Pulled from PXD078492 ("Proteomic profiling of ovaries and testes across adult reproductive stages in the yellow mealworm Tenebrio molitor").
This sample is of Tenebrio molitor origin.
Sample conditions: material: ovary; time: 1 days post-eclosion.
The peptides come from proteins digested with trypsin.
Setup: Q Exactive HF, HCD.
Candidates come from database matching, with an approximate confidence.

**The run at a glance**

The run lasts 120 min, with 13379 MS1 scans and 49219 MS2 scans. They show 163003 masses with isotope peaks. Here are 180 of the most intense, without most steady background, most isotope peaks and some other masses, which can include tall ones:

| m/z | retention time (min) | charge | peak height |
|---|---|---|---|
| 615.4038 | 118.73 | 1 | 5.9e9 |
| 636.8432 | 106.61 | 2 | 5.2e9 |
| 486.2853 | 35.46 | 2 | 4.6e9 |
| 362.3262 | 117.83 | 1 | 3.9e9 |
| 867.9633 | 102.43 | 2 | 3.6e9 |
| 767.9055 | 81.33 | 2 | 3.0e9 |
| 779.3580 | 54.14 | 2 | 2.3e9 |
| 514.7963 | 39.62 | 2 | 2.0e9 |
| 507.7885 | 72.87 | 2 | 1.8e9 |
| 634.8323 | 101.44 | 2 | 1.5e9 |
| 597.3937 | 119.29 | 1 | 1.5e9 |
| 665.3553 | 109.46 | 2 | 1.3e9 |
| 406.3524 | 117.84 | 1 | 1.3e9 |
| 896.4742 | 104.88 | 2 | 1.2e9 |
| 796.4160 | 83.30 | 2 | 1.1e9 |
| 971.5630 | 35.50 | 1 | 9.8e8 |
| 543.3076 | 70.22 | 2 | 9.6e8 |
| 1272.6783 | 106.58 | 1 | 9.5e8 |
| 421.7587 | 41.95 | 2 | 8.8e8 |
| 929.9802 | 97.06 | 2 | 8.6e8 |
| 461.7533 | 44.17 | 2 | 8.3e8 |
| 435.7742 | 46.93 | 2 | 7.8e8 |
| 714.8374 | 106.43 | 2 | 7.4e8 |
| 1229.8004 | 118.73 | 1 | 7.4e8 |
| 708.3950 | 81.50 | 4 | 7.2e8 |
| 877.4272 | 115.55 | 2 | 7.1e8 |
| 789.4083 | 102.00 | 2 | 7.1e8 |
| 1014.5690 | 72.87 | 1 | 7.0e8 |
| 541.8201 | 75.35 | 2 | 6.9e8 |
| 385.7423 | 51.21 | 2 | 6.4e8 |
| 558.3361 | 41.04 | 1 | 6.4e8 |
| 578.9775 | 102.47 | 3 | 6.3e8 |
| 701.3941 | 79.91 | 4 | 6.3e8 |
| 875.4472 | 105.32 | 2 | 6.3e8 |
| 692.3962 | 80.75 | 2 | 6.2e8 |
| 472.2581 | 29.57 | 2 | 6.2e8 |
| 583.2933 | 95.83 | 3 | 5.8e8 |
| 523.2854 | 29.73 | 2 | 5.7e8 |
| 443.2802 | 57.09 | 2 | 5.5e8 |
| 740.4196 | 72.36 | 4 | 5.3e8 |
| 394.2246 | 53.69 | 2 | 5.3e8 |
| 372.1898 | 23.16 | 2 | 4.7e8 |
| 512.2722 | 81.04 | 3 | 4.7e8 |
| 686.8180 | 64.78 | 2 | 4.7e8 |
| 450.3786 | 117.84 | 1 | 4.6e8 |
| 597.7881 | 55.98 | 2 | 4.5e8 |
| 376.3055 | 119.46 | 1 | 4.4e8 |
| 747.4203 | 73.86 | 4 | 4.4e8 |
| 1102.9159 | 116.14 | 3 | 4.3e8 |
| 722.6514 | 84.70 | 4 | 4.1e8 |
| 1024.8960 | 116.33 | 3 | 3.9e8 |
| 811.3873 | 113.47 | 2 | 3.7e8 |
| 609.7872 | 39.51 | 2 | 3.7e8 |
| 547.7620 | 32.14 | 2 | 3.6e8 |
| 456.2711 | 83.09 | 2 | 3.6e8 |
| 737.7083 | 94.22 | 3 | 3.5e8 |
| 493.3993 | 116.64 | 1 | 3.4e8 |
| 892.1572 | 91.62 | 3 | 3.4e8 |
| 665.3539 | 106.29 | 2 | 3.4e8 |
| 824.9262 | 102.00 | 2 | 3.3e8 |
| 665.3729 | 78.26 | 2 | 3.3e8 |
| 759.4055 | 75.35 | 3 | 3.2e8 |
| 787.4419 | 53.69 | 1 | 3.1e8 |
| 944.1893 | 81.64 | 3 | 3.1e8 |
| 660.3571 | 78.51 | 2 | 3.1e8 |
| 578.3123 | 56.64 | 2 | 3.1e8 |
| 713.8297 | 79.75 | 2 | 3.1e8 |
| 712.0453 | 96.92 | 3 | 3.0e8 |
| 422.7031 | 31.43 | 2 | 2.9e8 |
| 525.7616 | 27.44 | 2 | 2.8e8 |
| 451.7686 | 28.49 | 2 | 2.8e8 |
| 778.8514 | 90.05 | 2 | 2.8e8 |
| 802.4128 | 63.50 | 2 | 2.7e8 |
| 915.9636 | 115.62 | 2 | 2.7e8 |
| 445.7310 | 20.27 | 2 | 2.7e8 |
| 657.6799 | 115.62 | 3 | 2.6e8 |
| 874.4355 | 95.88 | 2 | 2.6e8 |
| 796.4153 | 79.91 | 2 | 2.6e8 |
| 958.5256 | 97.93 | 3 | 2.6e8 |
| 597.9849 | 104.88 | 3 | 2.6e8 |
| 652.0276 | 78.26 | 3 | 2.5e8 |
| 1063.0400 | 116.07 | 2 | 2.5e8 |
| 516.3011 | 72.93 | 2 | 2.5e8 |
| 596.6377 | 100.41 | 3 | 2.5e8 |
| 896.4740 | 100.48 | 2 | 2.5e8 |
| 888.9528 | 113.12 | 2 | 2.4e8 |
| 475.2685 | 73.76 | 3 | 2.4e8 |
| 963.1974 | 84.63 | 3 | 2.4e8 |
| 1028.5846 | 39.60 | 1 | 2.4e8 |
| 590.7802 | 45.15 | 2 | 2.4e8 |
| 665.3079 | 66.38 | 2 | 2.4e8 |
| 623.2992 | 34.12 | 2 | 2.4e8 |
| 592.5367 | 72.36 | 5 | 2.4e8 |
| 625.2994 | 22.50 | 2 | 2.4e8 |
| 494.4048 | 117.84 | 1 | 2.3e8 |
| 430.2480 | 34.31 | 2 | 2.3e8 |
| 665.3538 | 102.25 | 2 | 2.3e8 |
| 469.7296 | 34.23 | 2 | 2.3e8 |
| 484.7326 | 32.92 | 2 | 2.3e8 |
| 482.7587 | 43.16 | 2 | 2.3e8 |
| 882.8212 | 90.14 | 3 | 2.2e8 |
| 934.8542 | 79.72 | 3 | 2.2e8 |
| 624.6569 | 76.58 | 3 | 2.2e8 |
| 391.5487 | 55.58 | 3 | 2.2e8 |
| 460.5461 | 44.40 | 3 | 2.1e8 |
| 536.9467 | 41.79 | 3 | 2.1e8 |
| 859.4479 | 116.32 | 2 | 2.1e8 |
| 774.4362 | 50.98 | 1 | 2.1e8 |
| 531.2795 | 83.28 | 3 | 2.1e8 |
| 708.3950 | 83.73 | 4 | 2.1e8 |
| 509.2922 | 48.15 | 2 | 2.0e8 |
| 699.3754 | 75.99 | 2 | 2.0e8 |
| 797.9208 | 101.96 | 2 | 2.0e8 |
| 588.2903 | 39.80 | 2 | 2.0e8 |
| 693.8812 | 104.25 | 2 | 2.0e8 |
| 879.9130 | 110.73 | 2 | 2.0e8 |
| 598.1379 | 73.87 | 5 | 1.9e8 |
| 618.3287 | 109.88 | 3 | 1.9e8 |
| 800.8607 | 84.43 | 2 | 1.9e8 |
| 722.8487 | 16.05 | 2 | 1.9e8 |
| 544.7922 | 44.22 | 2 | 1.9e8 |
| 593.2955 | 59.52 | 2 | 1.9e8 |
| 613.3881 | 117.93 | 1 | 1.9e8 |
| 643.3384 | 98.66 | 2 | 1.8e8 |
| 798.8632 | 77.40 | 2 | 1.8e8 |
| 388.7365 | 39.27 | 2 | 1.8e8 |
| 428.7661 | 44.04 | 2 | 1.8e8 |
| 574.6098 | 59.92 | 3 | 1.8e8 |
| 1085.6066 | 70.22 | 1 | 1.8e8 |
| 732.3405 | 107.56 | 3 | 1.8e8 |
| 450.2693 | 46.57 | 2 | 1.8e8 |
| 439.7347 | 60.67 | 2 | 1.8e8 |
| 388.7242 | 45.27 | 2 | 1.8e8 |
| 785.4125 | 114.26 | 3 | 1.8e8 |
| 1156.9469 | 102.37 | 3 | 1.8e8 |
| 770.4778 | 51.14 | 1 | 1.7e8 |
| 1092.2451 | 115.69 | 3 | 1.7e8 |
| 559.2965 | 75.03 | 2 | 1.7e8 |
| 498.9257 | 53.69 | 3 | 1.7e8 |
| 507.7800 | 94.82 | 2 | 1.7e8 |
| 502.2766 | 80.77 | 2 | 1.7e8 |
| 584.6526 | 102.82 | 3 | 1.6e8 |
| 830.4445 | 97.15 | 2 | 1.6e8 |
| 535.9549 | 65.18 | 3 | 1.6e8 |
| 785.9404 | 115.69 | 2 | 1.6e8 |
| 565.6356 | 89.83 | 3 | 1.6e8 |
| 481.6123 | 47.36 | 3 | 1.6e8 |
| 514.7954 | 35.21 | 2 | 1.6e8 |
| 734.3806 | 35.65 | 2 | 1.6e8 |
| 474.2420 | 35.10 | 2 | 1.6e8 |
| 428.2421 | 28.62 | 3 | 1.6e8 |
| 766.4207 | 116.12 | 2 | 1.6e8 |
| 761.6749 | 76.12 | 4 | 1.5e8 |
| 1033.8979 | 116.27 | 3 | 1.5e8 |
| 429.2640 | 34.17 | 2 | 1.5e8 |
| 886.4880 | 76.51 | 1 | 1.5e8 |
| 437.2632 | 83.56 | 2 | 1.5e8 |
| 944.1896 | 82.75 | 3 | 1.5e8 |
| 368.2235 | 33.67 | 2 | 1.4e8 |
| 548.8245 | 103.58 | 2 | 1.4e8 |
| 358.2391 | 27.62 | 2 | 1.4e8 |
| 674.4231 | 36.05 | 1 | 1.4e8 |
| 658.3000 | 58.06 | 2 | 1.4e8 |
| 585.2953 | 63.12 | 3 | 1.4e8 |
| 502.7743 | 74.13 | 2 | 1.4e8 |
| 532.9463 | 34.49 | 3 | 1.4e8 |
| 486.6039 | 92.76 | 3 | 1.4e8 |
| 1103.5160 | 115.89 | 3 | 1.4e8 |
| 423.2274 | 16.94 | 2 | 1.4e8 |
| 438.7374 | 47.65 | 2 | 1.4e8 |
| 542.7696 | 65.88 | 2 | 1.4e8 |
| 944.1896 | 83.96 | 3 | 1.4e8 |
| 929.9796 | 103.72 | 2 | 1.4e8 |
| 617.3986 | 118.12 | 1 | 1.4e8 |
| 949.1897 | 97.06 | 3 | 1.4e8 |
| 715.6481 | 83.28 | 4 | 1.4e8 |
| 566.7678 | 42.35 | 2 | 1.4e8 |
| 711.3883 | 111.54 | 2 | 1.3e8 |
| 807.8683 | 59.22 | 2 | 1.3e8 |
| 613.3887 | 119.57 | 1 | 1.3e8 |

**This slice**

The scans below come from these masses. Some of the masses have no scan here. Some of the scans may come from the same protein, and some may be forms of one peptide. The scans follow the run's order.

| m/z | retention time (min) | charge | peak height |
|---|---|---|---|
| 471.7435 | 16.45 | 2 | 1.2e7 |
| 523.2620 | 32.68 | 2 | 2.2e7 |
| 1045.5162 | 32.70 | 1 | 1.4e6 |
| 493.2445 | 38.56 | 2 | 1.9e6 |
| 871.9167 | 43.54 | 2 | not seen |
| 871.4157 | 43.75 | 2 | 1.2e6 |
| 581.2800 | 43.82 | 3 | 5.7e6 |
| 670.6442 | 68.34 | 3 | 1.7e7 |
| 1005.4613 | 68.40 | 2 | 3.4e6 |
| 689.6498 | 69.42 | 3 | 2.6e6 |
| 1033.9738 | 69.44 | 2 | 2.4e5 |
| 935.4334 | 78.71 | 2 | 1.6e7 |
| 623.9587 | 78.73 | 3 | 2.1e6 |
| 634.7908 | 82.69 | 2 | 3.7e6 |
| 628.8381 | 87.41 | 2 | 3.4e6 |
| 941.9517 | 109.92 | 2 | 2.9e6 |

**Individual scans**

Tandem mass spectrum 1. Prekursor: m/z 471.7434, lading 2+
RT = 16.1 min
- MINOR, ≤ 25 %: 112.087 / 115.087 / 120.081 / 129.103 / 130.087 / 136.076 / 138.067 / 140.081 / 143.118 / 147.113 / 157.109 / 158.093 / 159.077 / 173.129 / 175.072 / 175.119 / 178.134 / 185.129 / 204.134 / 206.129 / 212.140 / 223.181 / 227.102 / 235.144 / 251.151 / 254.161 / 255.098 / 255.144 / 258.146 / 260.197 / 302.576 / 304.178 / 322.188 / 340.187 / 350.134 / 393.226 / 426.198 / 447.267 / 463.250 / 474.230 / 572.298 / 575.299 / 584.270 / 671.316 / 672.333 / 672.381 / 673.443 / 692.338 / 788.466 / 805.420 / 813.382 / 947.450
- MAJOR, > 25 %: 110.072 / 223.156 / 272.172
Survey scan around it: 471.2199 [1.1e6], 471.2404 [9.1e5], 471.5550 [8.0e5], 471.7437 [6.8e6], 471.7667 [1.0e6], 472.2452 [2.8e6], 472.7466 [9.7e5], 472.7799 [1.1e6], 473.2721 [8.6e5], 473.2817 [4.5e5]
Best candidate: HIAAYDPR
Match confidence: secure
From: glutamine synthetase (GEV33_004802, A0A8J6LD44)
Fragment matches: 272.172: y2+; 223.156: a2+; 110.072: immonium H; 251.151: b2+; 175.119: y1+; 136.076: immonium Y; 671.316: b6+; 692.338: y6+; 304.178: b3-H2O+; 255.144: y2-NH3+; 322.188: b3+; 393.226: b4+; 254.161: y2-H2O+; 805.420: y7+; 158.093: y1-NH3+; 112.087: immonium R-NH3; 157.109: y1-H2O+; 185.129: internal IA; 350.134: internal AYD

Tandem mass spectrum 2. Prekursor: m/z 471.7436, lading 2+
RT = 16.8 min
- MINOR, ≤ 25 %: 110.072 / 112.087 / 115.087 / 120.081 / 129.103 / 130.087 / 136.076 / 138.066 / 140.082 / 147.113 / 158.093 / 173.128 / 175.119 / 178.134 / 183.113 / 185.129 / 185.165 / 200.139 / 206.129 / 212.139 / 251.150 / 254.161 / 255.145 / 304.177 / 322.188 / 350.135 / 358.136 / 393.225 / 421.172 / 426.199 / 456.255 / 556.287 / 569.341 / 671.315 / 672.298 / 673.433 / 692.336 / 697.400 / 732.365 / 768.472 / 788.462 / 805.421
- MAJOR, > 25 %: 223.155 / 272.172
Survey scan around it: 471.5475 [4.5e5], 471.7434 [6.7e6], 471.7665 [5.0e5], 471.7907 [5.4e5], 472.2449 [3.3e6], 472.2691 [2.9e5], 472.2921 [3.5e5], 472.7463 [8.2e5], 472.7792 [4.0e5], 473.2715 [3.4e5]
Same precursor as scan 1. The peaks in common include that scan's b2+, b3+, b4+, b6+, y1+, y2+, y6+ and y7+.
Best candidate: HIAAYDPR
Match confidence: secure
From: glutamine synthetase (GEV33_004802, A0A8J6LD44)
Fragment matches: 272.172: y2+; 223.155: a2+; 251.150: b2+; 110.072: immonium H; 175.119: y1+; 671.315: b6+; 304.177: b3-H2O+; 692.336: y6+; 255.145: y2-NH3+; 322.188: b3+; 393.225: b4+; 136.076: immonium Y; 254.161: y2-H2O+; 158.093: y1-NH3+; 805.421: y7+; 112.087: immonium R-NH3; 556.287: b5+; 185.129: internal IA; 421.172: internal AAYD; 350.135: internal AYD

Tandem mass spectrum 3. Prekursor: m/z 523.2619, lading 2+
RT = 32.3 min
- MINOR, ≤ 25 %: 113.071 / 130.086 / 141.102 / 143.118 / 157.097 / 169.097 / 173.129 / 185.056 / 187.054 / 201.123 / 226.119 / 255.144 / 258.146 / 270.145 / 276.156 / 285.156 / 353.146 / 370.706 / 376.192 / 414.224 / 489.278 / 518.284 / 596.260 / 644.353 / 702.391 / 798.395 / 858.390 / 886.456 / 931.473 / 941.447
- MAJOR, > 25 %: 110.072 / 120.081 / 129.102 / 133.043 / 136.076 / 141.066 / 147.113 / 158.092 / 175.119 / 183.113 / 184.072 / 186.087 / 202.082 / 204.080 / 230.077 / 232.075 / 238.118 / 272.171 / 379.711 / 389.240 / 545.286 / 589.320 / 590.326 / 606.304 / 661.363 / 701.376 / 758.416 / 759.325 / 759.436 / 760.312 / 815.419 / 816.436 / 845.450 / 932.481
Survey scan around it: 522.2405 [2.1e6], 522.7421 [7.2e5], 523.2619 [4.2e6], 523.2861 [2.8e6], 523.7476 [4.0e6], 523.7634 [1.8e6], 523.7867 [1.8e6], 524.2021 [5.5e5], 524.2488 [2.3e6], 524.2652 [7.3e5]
Best candidate: NDGGIAEIEK
Match confidence: secure
From: glutamine synthetase (GEV33_004802, A0A8J6LD44)
Fragment matches: 589.320: y5+; 816.436: y8+; 129.102: y1-H2O+; 230.077: b2+; 147.113: y1+; 202.082: a2+; 389.240: y3+; 276.156: y2+; 130.086: y1-NH3+; 258.146: y2-H2O+; 518.284: y4+; 931.473: y9+
Apparently also in the isolation window: LSSPATLNSR (2+), giving 175.119: y1+; 201.123: b2+; 376.192: y3+; 489.278: y4+; 590.326: y5+; 661.363: y6+; 758.416: y7+; 845.450: y8+; 932.481: y9+

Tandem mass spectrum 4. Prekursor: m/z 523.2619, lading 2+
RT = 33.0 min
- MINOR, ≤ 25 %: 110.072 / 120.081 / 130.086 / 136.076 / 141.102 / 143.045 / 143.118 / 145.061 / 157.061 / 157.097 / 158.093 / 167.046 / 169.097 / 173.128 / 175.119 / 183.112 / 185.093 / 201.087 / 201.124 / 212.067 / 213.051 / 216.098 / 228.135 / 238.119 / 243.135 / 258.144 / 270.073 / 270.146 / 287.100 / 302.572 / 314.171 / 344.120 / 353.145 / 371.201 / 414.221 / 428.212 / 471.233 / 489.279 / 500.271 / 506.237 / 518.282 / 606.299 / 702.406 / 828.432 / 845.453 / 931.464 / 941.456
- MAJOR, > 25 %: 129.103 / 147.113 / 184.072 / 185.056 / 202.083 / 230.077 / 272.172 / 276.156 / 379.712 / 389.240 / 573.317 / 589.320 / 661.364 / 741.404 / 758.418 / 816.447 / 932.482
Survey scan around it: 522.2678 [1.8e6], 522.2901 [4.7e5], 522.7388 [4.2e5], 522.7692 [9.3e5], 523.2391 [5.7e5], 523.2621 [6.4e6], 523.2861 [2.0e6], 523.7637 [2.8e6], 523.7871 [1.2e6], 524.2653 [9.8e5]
The same precursor as scan 3. The peaks in common include scan 3's b2+, y1+, y2+, y3+, y4+, y5+ and y8+.
Best candidate: NDGGIAEIEK
Match confidence: secure
From: glutamine synthetase (GEV33_004802, A0A8J6LD44)
Fragment matches: 589.320: y5+; 230.077: b2+; 816.447: y8+; 129.103: y1-H2O+; 147.113: y1+; 202.083: a2+; 389.240: y3+; 276.156: y2+; 258.144: y2-H2O+; 518.282: y4+; 130.086: y1-NH3+; 213.051: b2-NH3+; 344.120: b4+; 702.406: y6+; 201.087: internal AE; 314.171: internal IAE; 270.073: b3-NH3+; 228.135: internal GGI; 287.100: b3+; 212.067: b2-H2O+; 500.271: y4-H2O+; 243.135: internal EI

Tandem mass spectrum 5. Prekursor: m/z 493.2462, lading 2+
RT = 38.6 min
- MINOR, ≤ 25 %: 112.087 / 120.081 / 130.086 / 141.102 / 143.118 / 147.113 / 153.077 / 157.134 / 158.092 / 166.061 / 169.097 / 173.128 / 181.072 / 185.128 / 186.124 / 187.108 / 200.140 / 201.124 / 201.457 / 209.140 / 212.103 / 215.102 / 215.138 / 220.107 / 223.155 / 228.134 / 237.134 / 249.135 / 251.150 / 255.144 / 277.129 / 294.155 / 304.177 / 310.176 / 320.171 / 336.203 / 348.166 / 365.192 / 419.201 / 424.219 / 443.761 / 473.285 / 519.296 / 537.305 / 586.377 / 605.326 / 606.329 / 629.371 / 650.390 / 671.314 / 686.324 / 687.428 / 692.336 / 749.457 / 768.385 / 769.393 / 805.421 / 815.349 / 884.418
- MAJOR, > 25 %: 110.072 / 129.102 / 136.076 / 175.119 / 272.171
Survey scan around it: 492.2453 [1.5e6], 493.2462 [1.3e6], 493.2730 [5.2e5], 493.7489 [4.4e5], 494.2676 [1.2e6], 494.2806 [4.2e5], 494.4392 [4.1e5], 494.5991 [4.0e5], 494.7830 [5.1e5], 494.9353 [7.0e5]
Against scan 2, the neutral mass is about 43.01 Da heavier. Recurring here: that scan's y1+, y2+, y6+ and y7+. Moved by the same mass: scan 2's b2+ to 294.155, b3+ to 365.192.
Best candidate: (carb)-HIAAYDPR
Match confidence: probable
From: glutamine synthetase (GEV33_004802, A0A8J6LD44)
Fragment matches: 272.171: y2+; 175.119: y1+; 136.076: immonium Y; 110.072: immonium H; 181.072: b1+; 153.077: a1+; 294.155: b2+; 255.144: y2-NH3+; 157.134: internal IA-CO; 692.336: y6+; 365.192: b3+; 158.092: y1-NH3+; 805.421: y7+; 112.087: immonium R-NH3; 185.128: internal IA

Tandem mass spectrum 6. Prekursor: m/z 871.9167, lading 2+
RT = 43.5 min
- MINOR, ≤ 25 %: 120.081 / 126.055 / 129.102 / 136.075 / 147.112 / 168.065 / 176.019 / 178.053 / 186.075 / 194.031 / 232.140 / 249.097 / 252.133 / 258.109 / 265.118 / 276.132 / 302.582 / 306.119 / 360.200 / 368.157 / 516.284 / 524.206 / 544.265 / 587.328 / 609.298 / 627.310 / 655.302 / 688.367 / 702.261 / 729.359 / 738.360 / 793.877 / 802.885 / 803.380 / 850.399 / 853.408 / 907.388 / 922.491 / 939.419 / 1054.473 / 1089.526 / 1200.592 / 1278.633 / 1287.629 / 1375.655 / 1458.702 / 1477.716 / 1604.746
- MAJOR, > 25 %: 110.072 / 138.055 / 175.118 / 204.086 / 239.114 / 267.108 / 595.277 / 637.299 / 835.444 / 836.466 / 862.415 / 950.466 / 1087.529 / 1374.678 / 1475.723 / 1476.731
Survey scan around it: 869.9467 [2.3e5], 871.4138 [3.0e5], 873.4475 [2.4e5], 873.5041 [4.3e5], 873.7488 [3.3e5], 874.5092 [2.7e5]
Best candidate: HETSSIHDFTAGVANR as its M+1 isotope
Match confidence: secure
From: glutamine synthetase (GEV33_004802, A0A8J6LD44)
Fragment matches: 267.108: b2+; 1087.529: y10+; 110.072: immonium H; 835.444: y8+; 950.466: y9+; 1476.731: y14+ 13C; 1475.723: y14+; 862.415: p-H2O++; 637.299: b6-H2O+; 239.114: a2+; 1374.678: y13+; 175.118: y1+; 738.360: y14++; 368.157: b3+; 249.097: b2-H2O+; 544.265: y10++; 803.380: y15++ 13C; 1200.592: y11+; 1287.629: y12+; 655.302: b6+; 907.388: b8+; 688.367: y7+; 587.328: y6+; 802.885: y15++; 729.359: y14-H2O++; 120.081: immonium F; 793.877: y15-H2O++; 524.206: b5-H2O+; 516.284: y5+; 1458.702: y14-NH3+; 360.200: y3+; 627.310: a6+; 1604.746: y15+; 1054.473: b9+

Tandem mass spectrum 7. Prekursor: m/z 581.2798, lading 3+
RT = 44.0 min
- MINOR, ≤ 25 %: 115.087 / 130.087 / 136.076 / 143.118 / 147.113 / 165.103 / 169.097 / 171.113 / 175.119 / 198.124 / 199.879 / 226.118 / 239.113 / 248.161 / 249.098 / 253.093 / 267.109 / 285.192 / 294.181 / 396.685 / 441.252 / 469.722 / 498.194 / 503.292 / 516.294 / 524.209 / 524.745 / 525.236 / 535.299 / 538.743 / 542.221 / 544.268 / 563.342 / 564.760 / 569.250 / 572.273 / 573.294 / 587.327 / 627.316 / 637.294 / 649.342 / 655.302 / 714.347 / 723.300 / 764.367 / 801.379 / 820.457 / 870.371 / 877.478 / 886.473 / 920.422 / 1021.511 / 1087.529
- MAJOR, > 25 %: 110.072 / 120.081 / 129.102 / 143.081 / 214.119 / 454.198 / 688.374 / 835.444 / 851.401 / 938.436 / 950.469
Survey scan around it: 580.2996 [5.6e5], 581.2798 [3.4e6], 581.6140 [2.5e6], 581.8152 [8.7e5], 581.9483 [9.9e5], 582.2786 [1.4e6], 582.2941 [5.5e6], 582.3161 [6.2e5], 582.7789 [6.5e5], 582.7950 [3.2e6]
Best candidate: HETSSIHDFTAGVANR
Match confidence: secure
From: glutamine synthetase (GEV33_004802, A0A8J6LD44)
Fragment matches: 110.072: immonium H; 950.469: y9+; 454.198: b8++; 688.374: y7+; 120.081: immonium F; 835.444: y8+; 587.327: y6+; 267.109: b2+; 175.119: y1+; 143.118: internal VA-CO; 637.294: b6-H2O+; 516.294: y5+; 655.302: b6+; 253.093: internal HD; 544.268: y10++; 396.685: b7++; 239.113: a2+; 249.098: b2-H2O+; 1087.529: y10+; 171.113: internal VA; 569.250: b10-H2O++; 524.209: b5-H2O+; 542.221: b5+

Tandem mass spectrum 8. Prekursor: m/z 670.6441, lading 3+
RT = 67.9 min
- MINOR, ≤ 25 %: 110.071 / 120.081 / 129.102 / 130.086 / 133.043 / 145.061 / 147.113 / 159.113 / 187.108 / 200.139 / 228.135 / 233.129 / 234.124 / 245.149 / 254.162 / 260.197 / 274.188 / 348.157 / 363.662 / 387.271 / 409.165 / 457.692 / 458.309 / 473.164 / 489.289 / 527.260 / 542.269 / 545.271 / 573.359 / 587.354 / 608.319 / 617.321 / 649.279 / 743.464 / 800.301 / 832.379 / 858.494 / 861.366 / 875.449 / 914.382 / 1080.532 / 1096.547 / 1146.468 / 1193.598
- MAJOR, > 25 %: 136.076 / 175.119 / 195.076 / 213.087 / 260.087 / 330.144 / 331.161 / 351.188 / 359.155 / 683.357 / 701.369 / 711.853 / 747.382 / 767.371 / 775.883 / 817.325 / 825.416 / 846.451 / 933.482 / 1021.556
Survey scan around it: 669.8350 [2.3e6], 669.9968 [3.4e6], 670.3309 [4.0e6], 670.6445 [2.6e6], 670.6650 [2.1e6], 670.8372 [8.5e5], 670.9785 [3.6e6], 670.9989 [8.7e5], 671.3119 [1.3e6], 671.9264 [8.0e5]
Best candidate: RPSSNC(cam)DPYSVC(cam)EALVR
Match confidence: secure
From: glutamine synthetase (GEV33_004802, A0A8J6LD44)
Fragment matches: 817.325: b7+; 747.382: y6+; 933.482: y8+; 175.119: y1+; 330.144: internal PYS-H2O; 136.076: immonium Y; 846.451: y7+; 458.309: y4+; 587.354: y5+; 1193.598: y10+; 409.165: b7++; 1146.468: b10-H2O+; 457.692: b8++; 1096.547: y9+; 133.043: immonium C(cam); 542.269: b5+; 274.188: y2+; 387.271: y3+; 800.301: b7-NH3+; 348.157: internal PYS; 914.382: b8+; 254.162: b2+
Apparently also in the isolation window: SGDVVQGSYSLVDPDGTRR (3+), giving 145.061: b2+; 260.087: b3+; 359.155: b4+; 489.289: y4+; 701.369: y6+

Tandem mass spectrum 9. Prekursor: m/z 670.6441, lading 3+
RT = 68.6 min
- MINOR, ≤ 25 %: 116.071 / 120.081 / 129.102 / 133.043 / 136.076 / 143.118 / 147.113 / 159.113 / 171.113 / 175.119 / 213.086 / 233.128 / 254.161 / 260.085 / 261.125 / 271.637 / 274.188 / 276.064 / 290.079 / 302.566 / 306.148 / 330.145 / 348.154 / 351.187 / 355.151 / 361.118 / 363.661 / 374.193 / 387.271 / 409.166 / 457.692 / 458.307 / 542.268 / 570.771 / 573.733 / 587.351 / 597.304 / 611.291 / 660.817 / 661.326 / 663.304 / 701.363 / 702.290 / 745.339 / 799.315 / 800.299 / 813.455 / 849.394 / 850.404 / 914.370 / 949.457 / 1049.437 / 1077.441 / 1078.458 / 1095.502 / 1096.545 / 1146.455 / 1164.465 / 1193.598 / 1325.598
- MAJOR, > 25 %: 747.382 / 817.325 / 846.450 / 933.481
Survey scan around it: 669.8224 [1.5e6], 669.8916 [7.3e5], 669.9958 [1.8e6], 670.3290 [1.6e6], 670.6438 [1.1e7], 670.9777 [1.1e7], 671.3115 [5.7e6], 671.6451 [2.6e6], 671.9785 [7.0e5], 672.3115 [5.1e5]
Same precursor as scan 8. Shared peaks include that scan's y3+, y4+, y5+, y6+, y7+, y8+, y9+ and y10+.
Best candidate: RPSSNC(cam)DPYSVC(cam)EALVR
Match confidence: secure
From: glutamine synthetase (GEV33_004802, A0A8J6LD44)
Fragment matches: 817.325: b7+; 747.382: y6+; 933.481: y8+; 846.450: y7+; 175.119: y1+; 587.351: y5+; 233.128: internal PY-CO; 458.307: y4+; 136.076: immonium Y; 457.692: b8++; 1193.598: y10+; 409.166: b7++; 1096.545: y9+; 330.145: internal PYS-H2O; 1146.455: b10-H2O+; 542.268: b5+; 213.086: internal DP; 133.043: immonium C(cam); 254.161: b2+; 1077.441: b9+; 914.370: b8+; 800.299: b7-NH3+; 597.304: y10++; 387.271: y3+; 261.125: internal PY; 361.118: internal C(cam)EA; 274.188: y2+; 799.315: b7-H2O+; 1164.465: b10+; 276.064: internal C(cam)D; 348.154: internal PYS; 374.193: y6++; 573.733: b10-H2O++; 290.079: internal C(cam)E; 271.637: b5++

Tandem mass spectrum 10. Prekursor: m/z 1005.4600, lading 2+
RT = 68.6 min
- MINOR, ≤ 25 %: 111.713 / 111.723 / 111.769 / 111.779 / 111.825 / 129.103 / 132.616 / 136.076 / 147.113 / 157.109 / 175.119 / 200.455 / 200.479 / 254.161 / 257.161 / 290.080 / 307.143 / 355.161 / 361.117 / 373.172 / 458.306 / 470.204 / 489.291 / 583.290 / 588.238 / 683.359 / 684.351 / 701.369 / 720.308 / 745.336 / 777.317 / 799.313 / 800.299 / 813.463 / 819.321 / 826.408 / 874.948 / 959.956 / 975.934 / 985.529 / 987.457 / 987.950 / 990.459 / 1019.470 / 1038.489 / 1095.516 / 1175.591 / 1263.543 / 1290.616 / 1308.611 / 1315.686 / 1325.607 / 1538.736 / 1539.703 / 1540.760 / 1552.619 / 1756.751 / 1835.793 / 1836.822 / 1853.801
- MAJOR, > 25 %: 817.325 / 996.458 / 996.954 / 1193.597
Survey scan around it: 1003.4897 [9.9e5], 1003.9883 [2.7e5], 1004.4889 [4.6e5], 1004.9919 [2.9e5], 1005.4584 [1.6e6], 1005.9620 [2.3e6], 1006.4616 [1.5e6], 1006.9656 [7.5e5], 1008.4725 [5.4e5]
Same neutral mass as scan 8, in a different charge state. Shared peaks include scan 8's b2+, b7+, y1+, y4+ and y10+.
Best candidate: RPSSNC(cam)DPYSVC(cam)EALVR
Match confidence: probable
From: glutamine synthetase (GEV33_004802, A0A8J6LD44)
Fragment matches: 817.325: b7+; 1193.597: y10+; 996.954: p-NH3++; 996.458: p-H2O++; 175.119: y1+; 800.299: b7-NH3+; 458.306: y4+; 254.161: b2+; 799.313: b7-H2O+; 157.109: y1-H2O+; 1308.611: y11+; 1552.619: b13+; 1263.543: b11+; 1756.751: y15+; 1835.793: b16+; 1853.801: y16+; 1836.822: y16-NH3+; 1175.591: y10-H2O+; 361.117: internal C(cam)EA; 136.076: immonium Y; 290.080: internal C(cam)E; 257.161: y2-NH3+; 1290.616: y11-H2O+

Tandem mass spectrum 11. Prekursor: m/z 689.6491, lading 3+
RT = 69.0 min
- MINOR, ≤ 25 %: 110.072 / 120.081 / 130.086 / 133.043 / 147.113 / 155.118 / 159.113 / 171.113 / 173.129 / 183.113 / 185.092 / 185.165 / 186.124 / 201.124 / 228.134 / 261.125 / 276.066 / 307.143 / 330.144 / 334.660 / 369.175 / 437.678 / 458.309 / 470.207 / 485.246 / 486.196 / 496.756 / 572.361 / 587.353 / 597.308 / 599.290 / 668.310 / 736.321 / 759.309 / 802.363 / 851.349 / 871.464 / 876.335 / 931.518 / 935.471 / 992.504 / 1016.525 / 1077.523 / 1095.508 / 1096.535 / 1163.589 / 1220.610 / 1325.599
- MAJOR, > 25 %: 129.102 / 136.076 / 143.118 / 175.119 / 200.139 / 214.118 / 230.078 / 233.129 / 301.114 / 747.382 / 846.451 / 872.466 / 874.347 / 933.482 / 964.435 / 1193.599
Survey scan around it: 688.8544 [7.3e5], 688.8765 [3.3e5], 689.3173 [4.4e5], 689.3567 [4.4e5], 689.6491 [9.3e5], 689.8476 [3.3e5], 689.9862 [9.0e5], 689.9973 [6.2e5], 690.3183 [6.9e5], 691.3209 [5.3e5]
Relative to scan 8, this peptide measures about 57.01 Da heavier. Shared peaks include that scan's y1+, y4+, y5+, y6+, y7+, y8+ and y10+. Shifted by that mass, divided by the ion's charge: that scan's b5+ to 599.290, b7+ to 874.347, b7++ to 437.678.
Best candidate: (cam)-RPSSNC(cam)DPYSVC(cam)EALVR
Match confidence: favoured
From: glutamine synthetase (GEV33_004802, A0A8J6LD44), if the peptide is right
Fragment matches: 874.347: b7+; 933.482: y8+; 747.382: y6+; 175.119: y1+; 136.076: immonium Y; 846.451: y7+; 1193.599: y10+; 599.290: b5+; 458.309: y4+; 587.353: y5+; 133.043: immonium C(cam); 485.246: b4+; 597.308: y10++; 437.678: b7++

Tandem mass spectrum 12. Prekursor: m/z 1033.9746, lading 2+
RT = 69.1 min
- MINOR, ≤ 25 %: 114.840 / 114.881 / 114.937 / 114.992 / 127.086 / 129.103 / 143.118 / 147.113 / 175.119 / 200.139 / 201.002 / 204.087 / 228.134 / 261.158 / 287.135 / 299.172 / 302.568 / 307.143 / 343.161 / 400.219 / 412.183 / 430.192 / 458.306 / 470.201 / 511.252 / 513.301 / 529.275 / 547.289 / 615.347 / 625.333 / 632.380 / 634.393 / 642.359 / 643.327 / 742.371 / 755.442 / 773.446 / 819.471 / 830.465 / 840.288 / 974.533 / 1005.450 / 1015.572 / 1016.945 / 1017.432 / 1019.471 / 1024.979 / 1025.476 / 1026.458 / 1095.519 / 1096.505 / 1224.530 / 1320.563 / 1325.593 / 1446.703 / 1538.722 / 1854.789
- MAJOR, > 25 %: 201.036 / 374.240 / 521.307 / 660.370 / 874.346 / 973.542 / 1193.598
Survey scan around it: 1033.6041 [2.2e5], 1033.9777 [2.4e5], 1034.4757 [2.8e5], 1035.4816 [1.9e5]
Best candidate: (cam)-RPSSNC(cam)DPYSVC(cam)EALVR
Match confidence: outside chance
Not ruled out: RPSSNC(cam)D(cam)PYSVC(cam)EALVR, outside chance
Localization is not certain.
From: glutamine synthetase (GEV33_004802, A0A8J6LD44), if the peptide is right
Fragment matches, assuming the first: 874.346: b7+; 1193.598: y10+; 175.119: y1+; 458.306: y4+; 1320.563: b11+

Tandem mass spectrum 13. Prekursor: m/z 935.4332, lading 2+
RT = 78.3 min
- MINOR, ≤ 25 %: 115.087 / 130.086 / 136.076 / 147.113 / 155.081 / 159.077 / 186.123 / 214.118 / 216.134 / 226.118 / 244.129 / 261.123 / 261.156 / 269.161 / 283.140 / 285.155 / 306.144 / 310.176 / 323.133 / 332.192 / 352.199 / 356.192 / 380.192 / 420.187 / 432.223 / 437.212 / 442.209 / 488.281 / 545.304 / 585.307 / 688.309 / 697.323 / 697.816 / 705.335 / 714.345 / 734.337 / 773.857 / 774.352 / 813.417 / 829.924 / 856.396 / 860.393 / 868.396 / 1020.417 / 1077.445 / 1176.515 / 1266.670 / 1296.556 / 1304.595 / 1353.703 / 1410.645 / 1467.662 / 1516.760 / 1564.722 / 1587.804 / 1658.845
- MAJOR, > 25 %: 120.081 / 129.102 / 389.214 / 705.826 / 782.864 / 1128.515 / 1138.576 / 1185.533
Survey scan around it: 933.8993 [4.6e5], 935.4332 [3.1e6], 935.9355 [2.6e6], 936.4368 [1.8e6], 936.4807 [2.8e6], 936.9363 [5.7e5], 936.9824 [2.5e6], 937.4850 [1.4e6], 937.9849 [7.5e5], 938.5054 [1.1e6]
Best candidate: TGFPGPQGPYYC(cam)GVGANK
Match confidence: secure
From: glutamine synthetase (GEV33_004802, A0A8J6LD44)
Fragment matches: 782.864: y15++; 120.081: immonium F; 1185.533: y11+; 705.826: y13++; 389.214: y4+; 129.102: y1-H2O+; 1128.515: y10+; 226.118: internal PQ; 380.192: internal PGPQ; 214.118: internal GVG; 261.156: y2+; 705.335: y7+; 285.155: internal GVGA; 545.304: y6+; 734.337: y14++; 147.113: y1+; 868.396: y8+; 1467.662: y14+; 1410.645: y13+; 306.144: b3+; 1564.722: y15+; 155.081: internal PG; 774.352: y15-NH3++; 856.396: y16++; 136.076: immonium Y; 130.086: y1-NH3+; 283.140: internal GPQ; 437.212: internal PGPQG; 244.129: y2-NH3+; 688.309: y7-NH3+; 159.077: b2+; 261.123: internal PY; 332.192: y3+; 488.281: y5+; 1296.556: y12-NH3+; 442.209: b5-H2O+

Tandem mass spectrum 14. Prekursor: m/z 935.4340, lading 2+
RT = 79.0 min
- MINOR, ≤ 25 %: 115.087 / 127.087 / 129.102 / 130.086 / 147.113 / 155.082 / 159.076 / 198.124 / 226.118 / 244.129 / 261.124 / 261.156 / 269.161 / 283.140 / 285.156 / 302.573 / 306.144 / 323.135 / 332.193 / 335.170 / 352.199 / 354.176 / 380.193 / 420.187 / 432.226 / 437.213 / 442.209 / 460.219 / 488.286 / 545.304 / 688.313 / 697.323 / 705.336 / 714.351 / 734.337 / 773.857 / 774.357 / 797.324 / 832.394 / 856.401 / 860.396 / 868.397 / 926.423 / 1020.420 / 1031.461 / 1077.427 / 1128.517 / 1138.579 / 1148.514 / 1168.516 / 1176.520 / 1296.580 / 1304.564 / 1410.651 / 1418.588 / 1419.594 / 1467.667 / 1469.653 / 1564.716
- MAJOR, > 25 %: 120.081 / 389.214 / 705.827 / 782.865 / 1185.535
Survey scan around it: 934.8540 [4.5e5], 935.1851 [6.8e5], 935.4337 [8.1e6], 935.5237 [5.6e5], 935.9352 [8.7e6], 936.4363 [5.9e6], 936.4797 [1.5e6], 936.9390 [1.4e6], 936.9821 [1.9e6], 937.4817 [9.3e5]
The same precursor as scan 13. Recurring here: that scan's y11+, y13+, y13++, y14+, y14++, y15+, y15++ and y16++.
Best candidate: TGFPGPQGPYYC(cam)GVGANK
Match confidence: secure
From: glutamine synthetase (GEV33_004802, A0A8J6LD44)
Fragment matches: 782.865: y15++; 1185.535: y11+; 120.081: immonium F; 705.827: y13++; 389.214: y4+; 1128.517: y10+; 380.193: internal PGPQ; 226.118: internal PQ; 129.102: y1-H2O+; 261.156: y2+; 705.336: y7+; 545.304: y6+; 868.397: y8+; 1467.667: y14+; 734.337: y14++; 1410.651: y13+; 856.401: y16++; 306.144: b3+; 774.357: y15-NH3++; 1564.716: y15+; 147.113: y1+; 155.082: internal PG; 437.213: internal PGPQG; 283.140: internal GPQ; 332.193: y3+; 244.129: y2-NH3+; 488.286: y5+; 688.313: y7-NH3+; 159.076: b2+; 442.209: b5-H2O+; 261.124: internal PY; 130.086: y1-NH3+; 432.226: a5+; 1148.514: b11-NH3+; 460.219: b5+; 1168.516: y11-NH3+; 285.156: internal GVGA; 127.087: internal PG-CO; 1031.461: y9+; 198.124: internal PQ-CO; 926.423: p-H2O++

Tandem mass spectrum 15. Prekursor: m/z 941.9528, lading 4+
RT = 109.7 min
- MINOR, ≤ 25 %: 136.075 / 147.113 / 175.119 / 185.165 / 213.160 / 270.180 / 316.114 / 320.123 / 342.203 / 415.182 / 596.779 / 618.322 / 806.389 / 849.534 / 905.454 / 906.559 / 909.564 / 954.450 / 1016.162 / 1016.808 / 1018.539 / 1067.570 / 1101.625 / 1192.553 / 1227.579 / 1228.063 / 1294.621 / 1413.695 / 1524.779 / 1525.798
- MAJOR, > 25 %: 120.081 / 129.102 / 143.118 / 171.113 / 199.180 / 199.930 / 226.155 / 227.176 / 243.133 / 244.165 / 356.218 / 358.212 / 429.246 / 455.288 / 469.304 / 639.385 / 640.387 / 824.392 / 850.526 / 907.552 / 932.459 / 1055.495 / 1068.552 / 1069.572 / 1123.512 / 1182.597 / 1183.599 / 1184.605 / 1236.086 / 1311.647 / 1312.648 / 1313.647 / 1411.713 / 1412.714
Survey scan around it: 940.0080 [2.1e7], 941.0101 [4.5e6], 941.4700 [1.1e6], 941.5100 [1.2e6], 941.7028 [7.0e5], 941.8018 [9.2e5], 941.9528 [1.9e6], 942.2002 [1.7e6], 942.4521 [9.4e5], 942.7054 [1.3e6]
Best candidate: VAEDFGVIVTFDPKPVEGDWNGAGAHTNFSTQAMR as its M+1 isotope
Match confidence: probable
From: glutamine synthetase (GEV33_004802, A0A8J6LD44)
Fragment matches: 171.113: b2+; 1236.086: y23++; 1123.512: y21++; 143.118: a2+; 1055.495: y9+; 120.081: immonium F; 824.392: y23+++; 175.119: y1+; 954.450: y8+; 1192.553: y10+; 1016.162: y28+++; 316.114: internal AED; 1227.579: y23-NH3++; 596.779: y10++; 415.182: b4+; 320.123: internal DFG; 270.180: internal GVI

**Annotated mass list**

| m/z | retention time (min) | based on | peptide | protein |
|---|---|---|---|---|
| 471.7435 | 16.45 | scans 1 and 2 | HIAAYDPR | glutamine synthetase (A0A8J6LD44) |
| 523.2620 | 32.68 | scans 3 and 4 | NDGGIAEIEK | glutamine synthetase (A0A8J6LD44) |
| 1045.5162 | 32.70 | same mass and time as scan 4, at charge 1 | NDGGIAEIEK | glutamine synthetase (A0A8J6LD44) |
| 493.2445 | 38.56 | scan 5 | (carb)-HIAAYDPR | glutamine synthetase (A0A8J6LD44) |
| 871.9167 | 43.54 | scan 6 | HETSSIHDFTAGVANR as its M+1 isotope | glutamine synthetase (A0A8J6LD44) |
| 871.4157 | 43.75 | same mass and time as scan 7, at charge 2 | HETSSIHDFTAGVANR | glutamine synthetase (A0A8J6LD44) |
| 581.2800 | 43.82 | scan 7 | HETSSIHDFTAGVANR | glutamine synthetase (A0A8J6LD44) |
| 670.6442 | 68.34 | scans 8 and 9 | RPSSNC(cam)DPYSVC(cam)EALVR | glutamine synthetase (A0A8J6LD44) |
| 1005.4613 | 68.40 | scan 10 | RPSSNC(cam)DPYSVC(cam)EALVR | glutamine synthetase (A0A8J6LD44) |
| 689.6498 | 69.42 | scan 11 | (cam)-RPSSNC(cam)DPYSVC(cam)EALVR (uncertain) | glutamine synthetase (A0A8J6LD44), if the peptide is right |
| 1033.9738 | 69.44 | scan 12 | (cam)-RPSSNC(cam)DPYSVC(cam)EALVR (only a guess) | glutamine synthetase (A0A8J6LD44), if the peptide is right |
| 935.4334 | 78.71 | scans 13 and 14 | TGFPGPQGPYYC(cam)GVGANK | glutamine synthetase (A0A8J6LD44) |
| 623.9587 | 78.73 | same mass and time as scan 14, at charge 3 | TGFPGPQGPYYC(cam)GVGANK | glutamine synthetase (A0A8J6LD44) |
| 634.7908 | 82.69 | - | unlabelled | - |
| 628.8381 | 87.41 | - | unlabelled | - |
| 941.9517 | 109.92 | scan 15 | VAEDFGVIVTFDPKPVEGDWNGAGAHTNFSTQAMR as its M+1 isotope | glutamine synthetase (A0A8J6LD44) |

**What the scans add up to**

- Scans 1, 2, 3, 4, 5, 6, 7, 8, 9, 10, 13, 14 and 15: 6 peptides of glutamine synthetase (GEV33_004802, A0A8J6LD44). These scans cover residues 32-49, 108-152, 164-171, 184-199 and 221-237 of its 243 residues. Scans 11 and 12 may belong here too.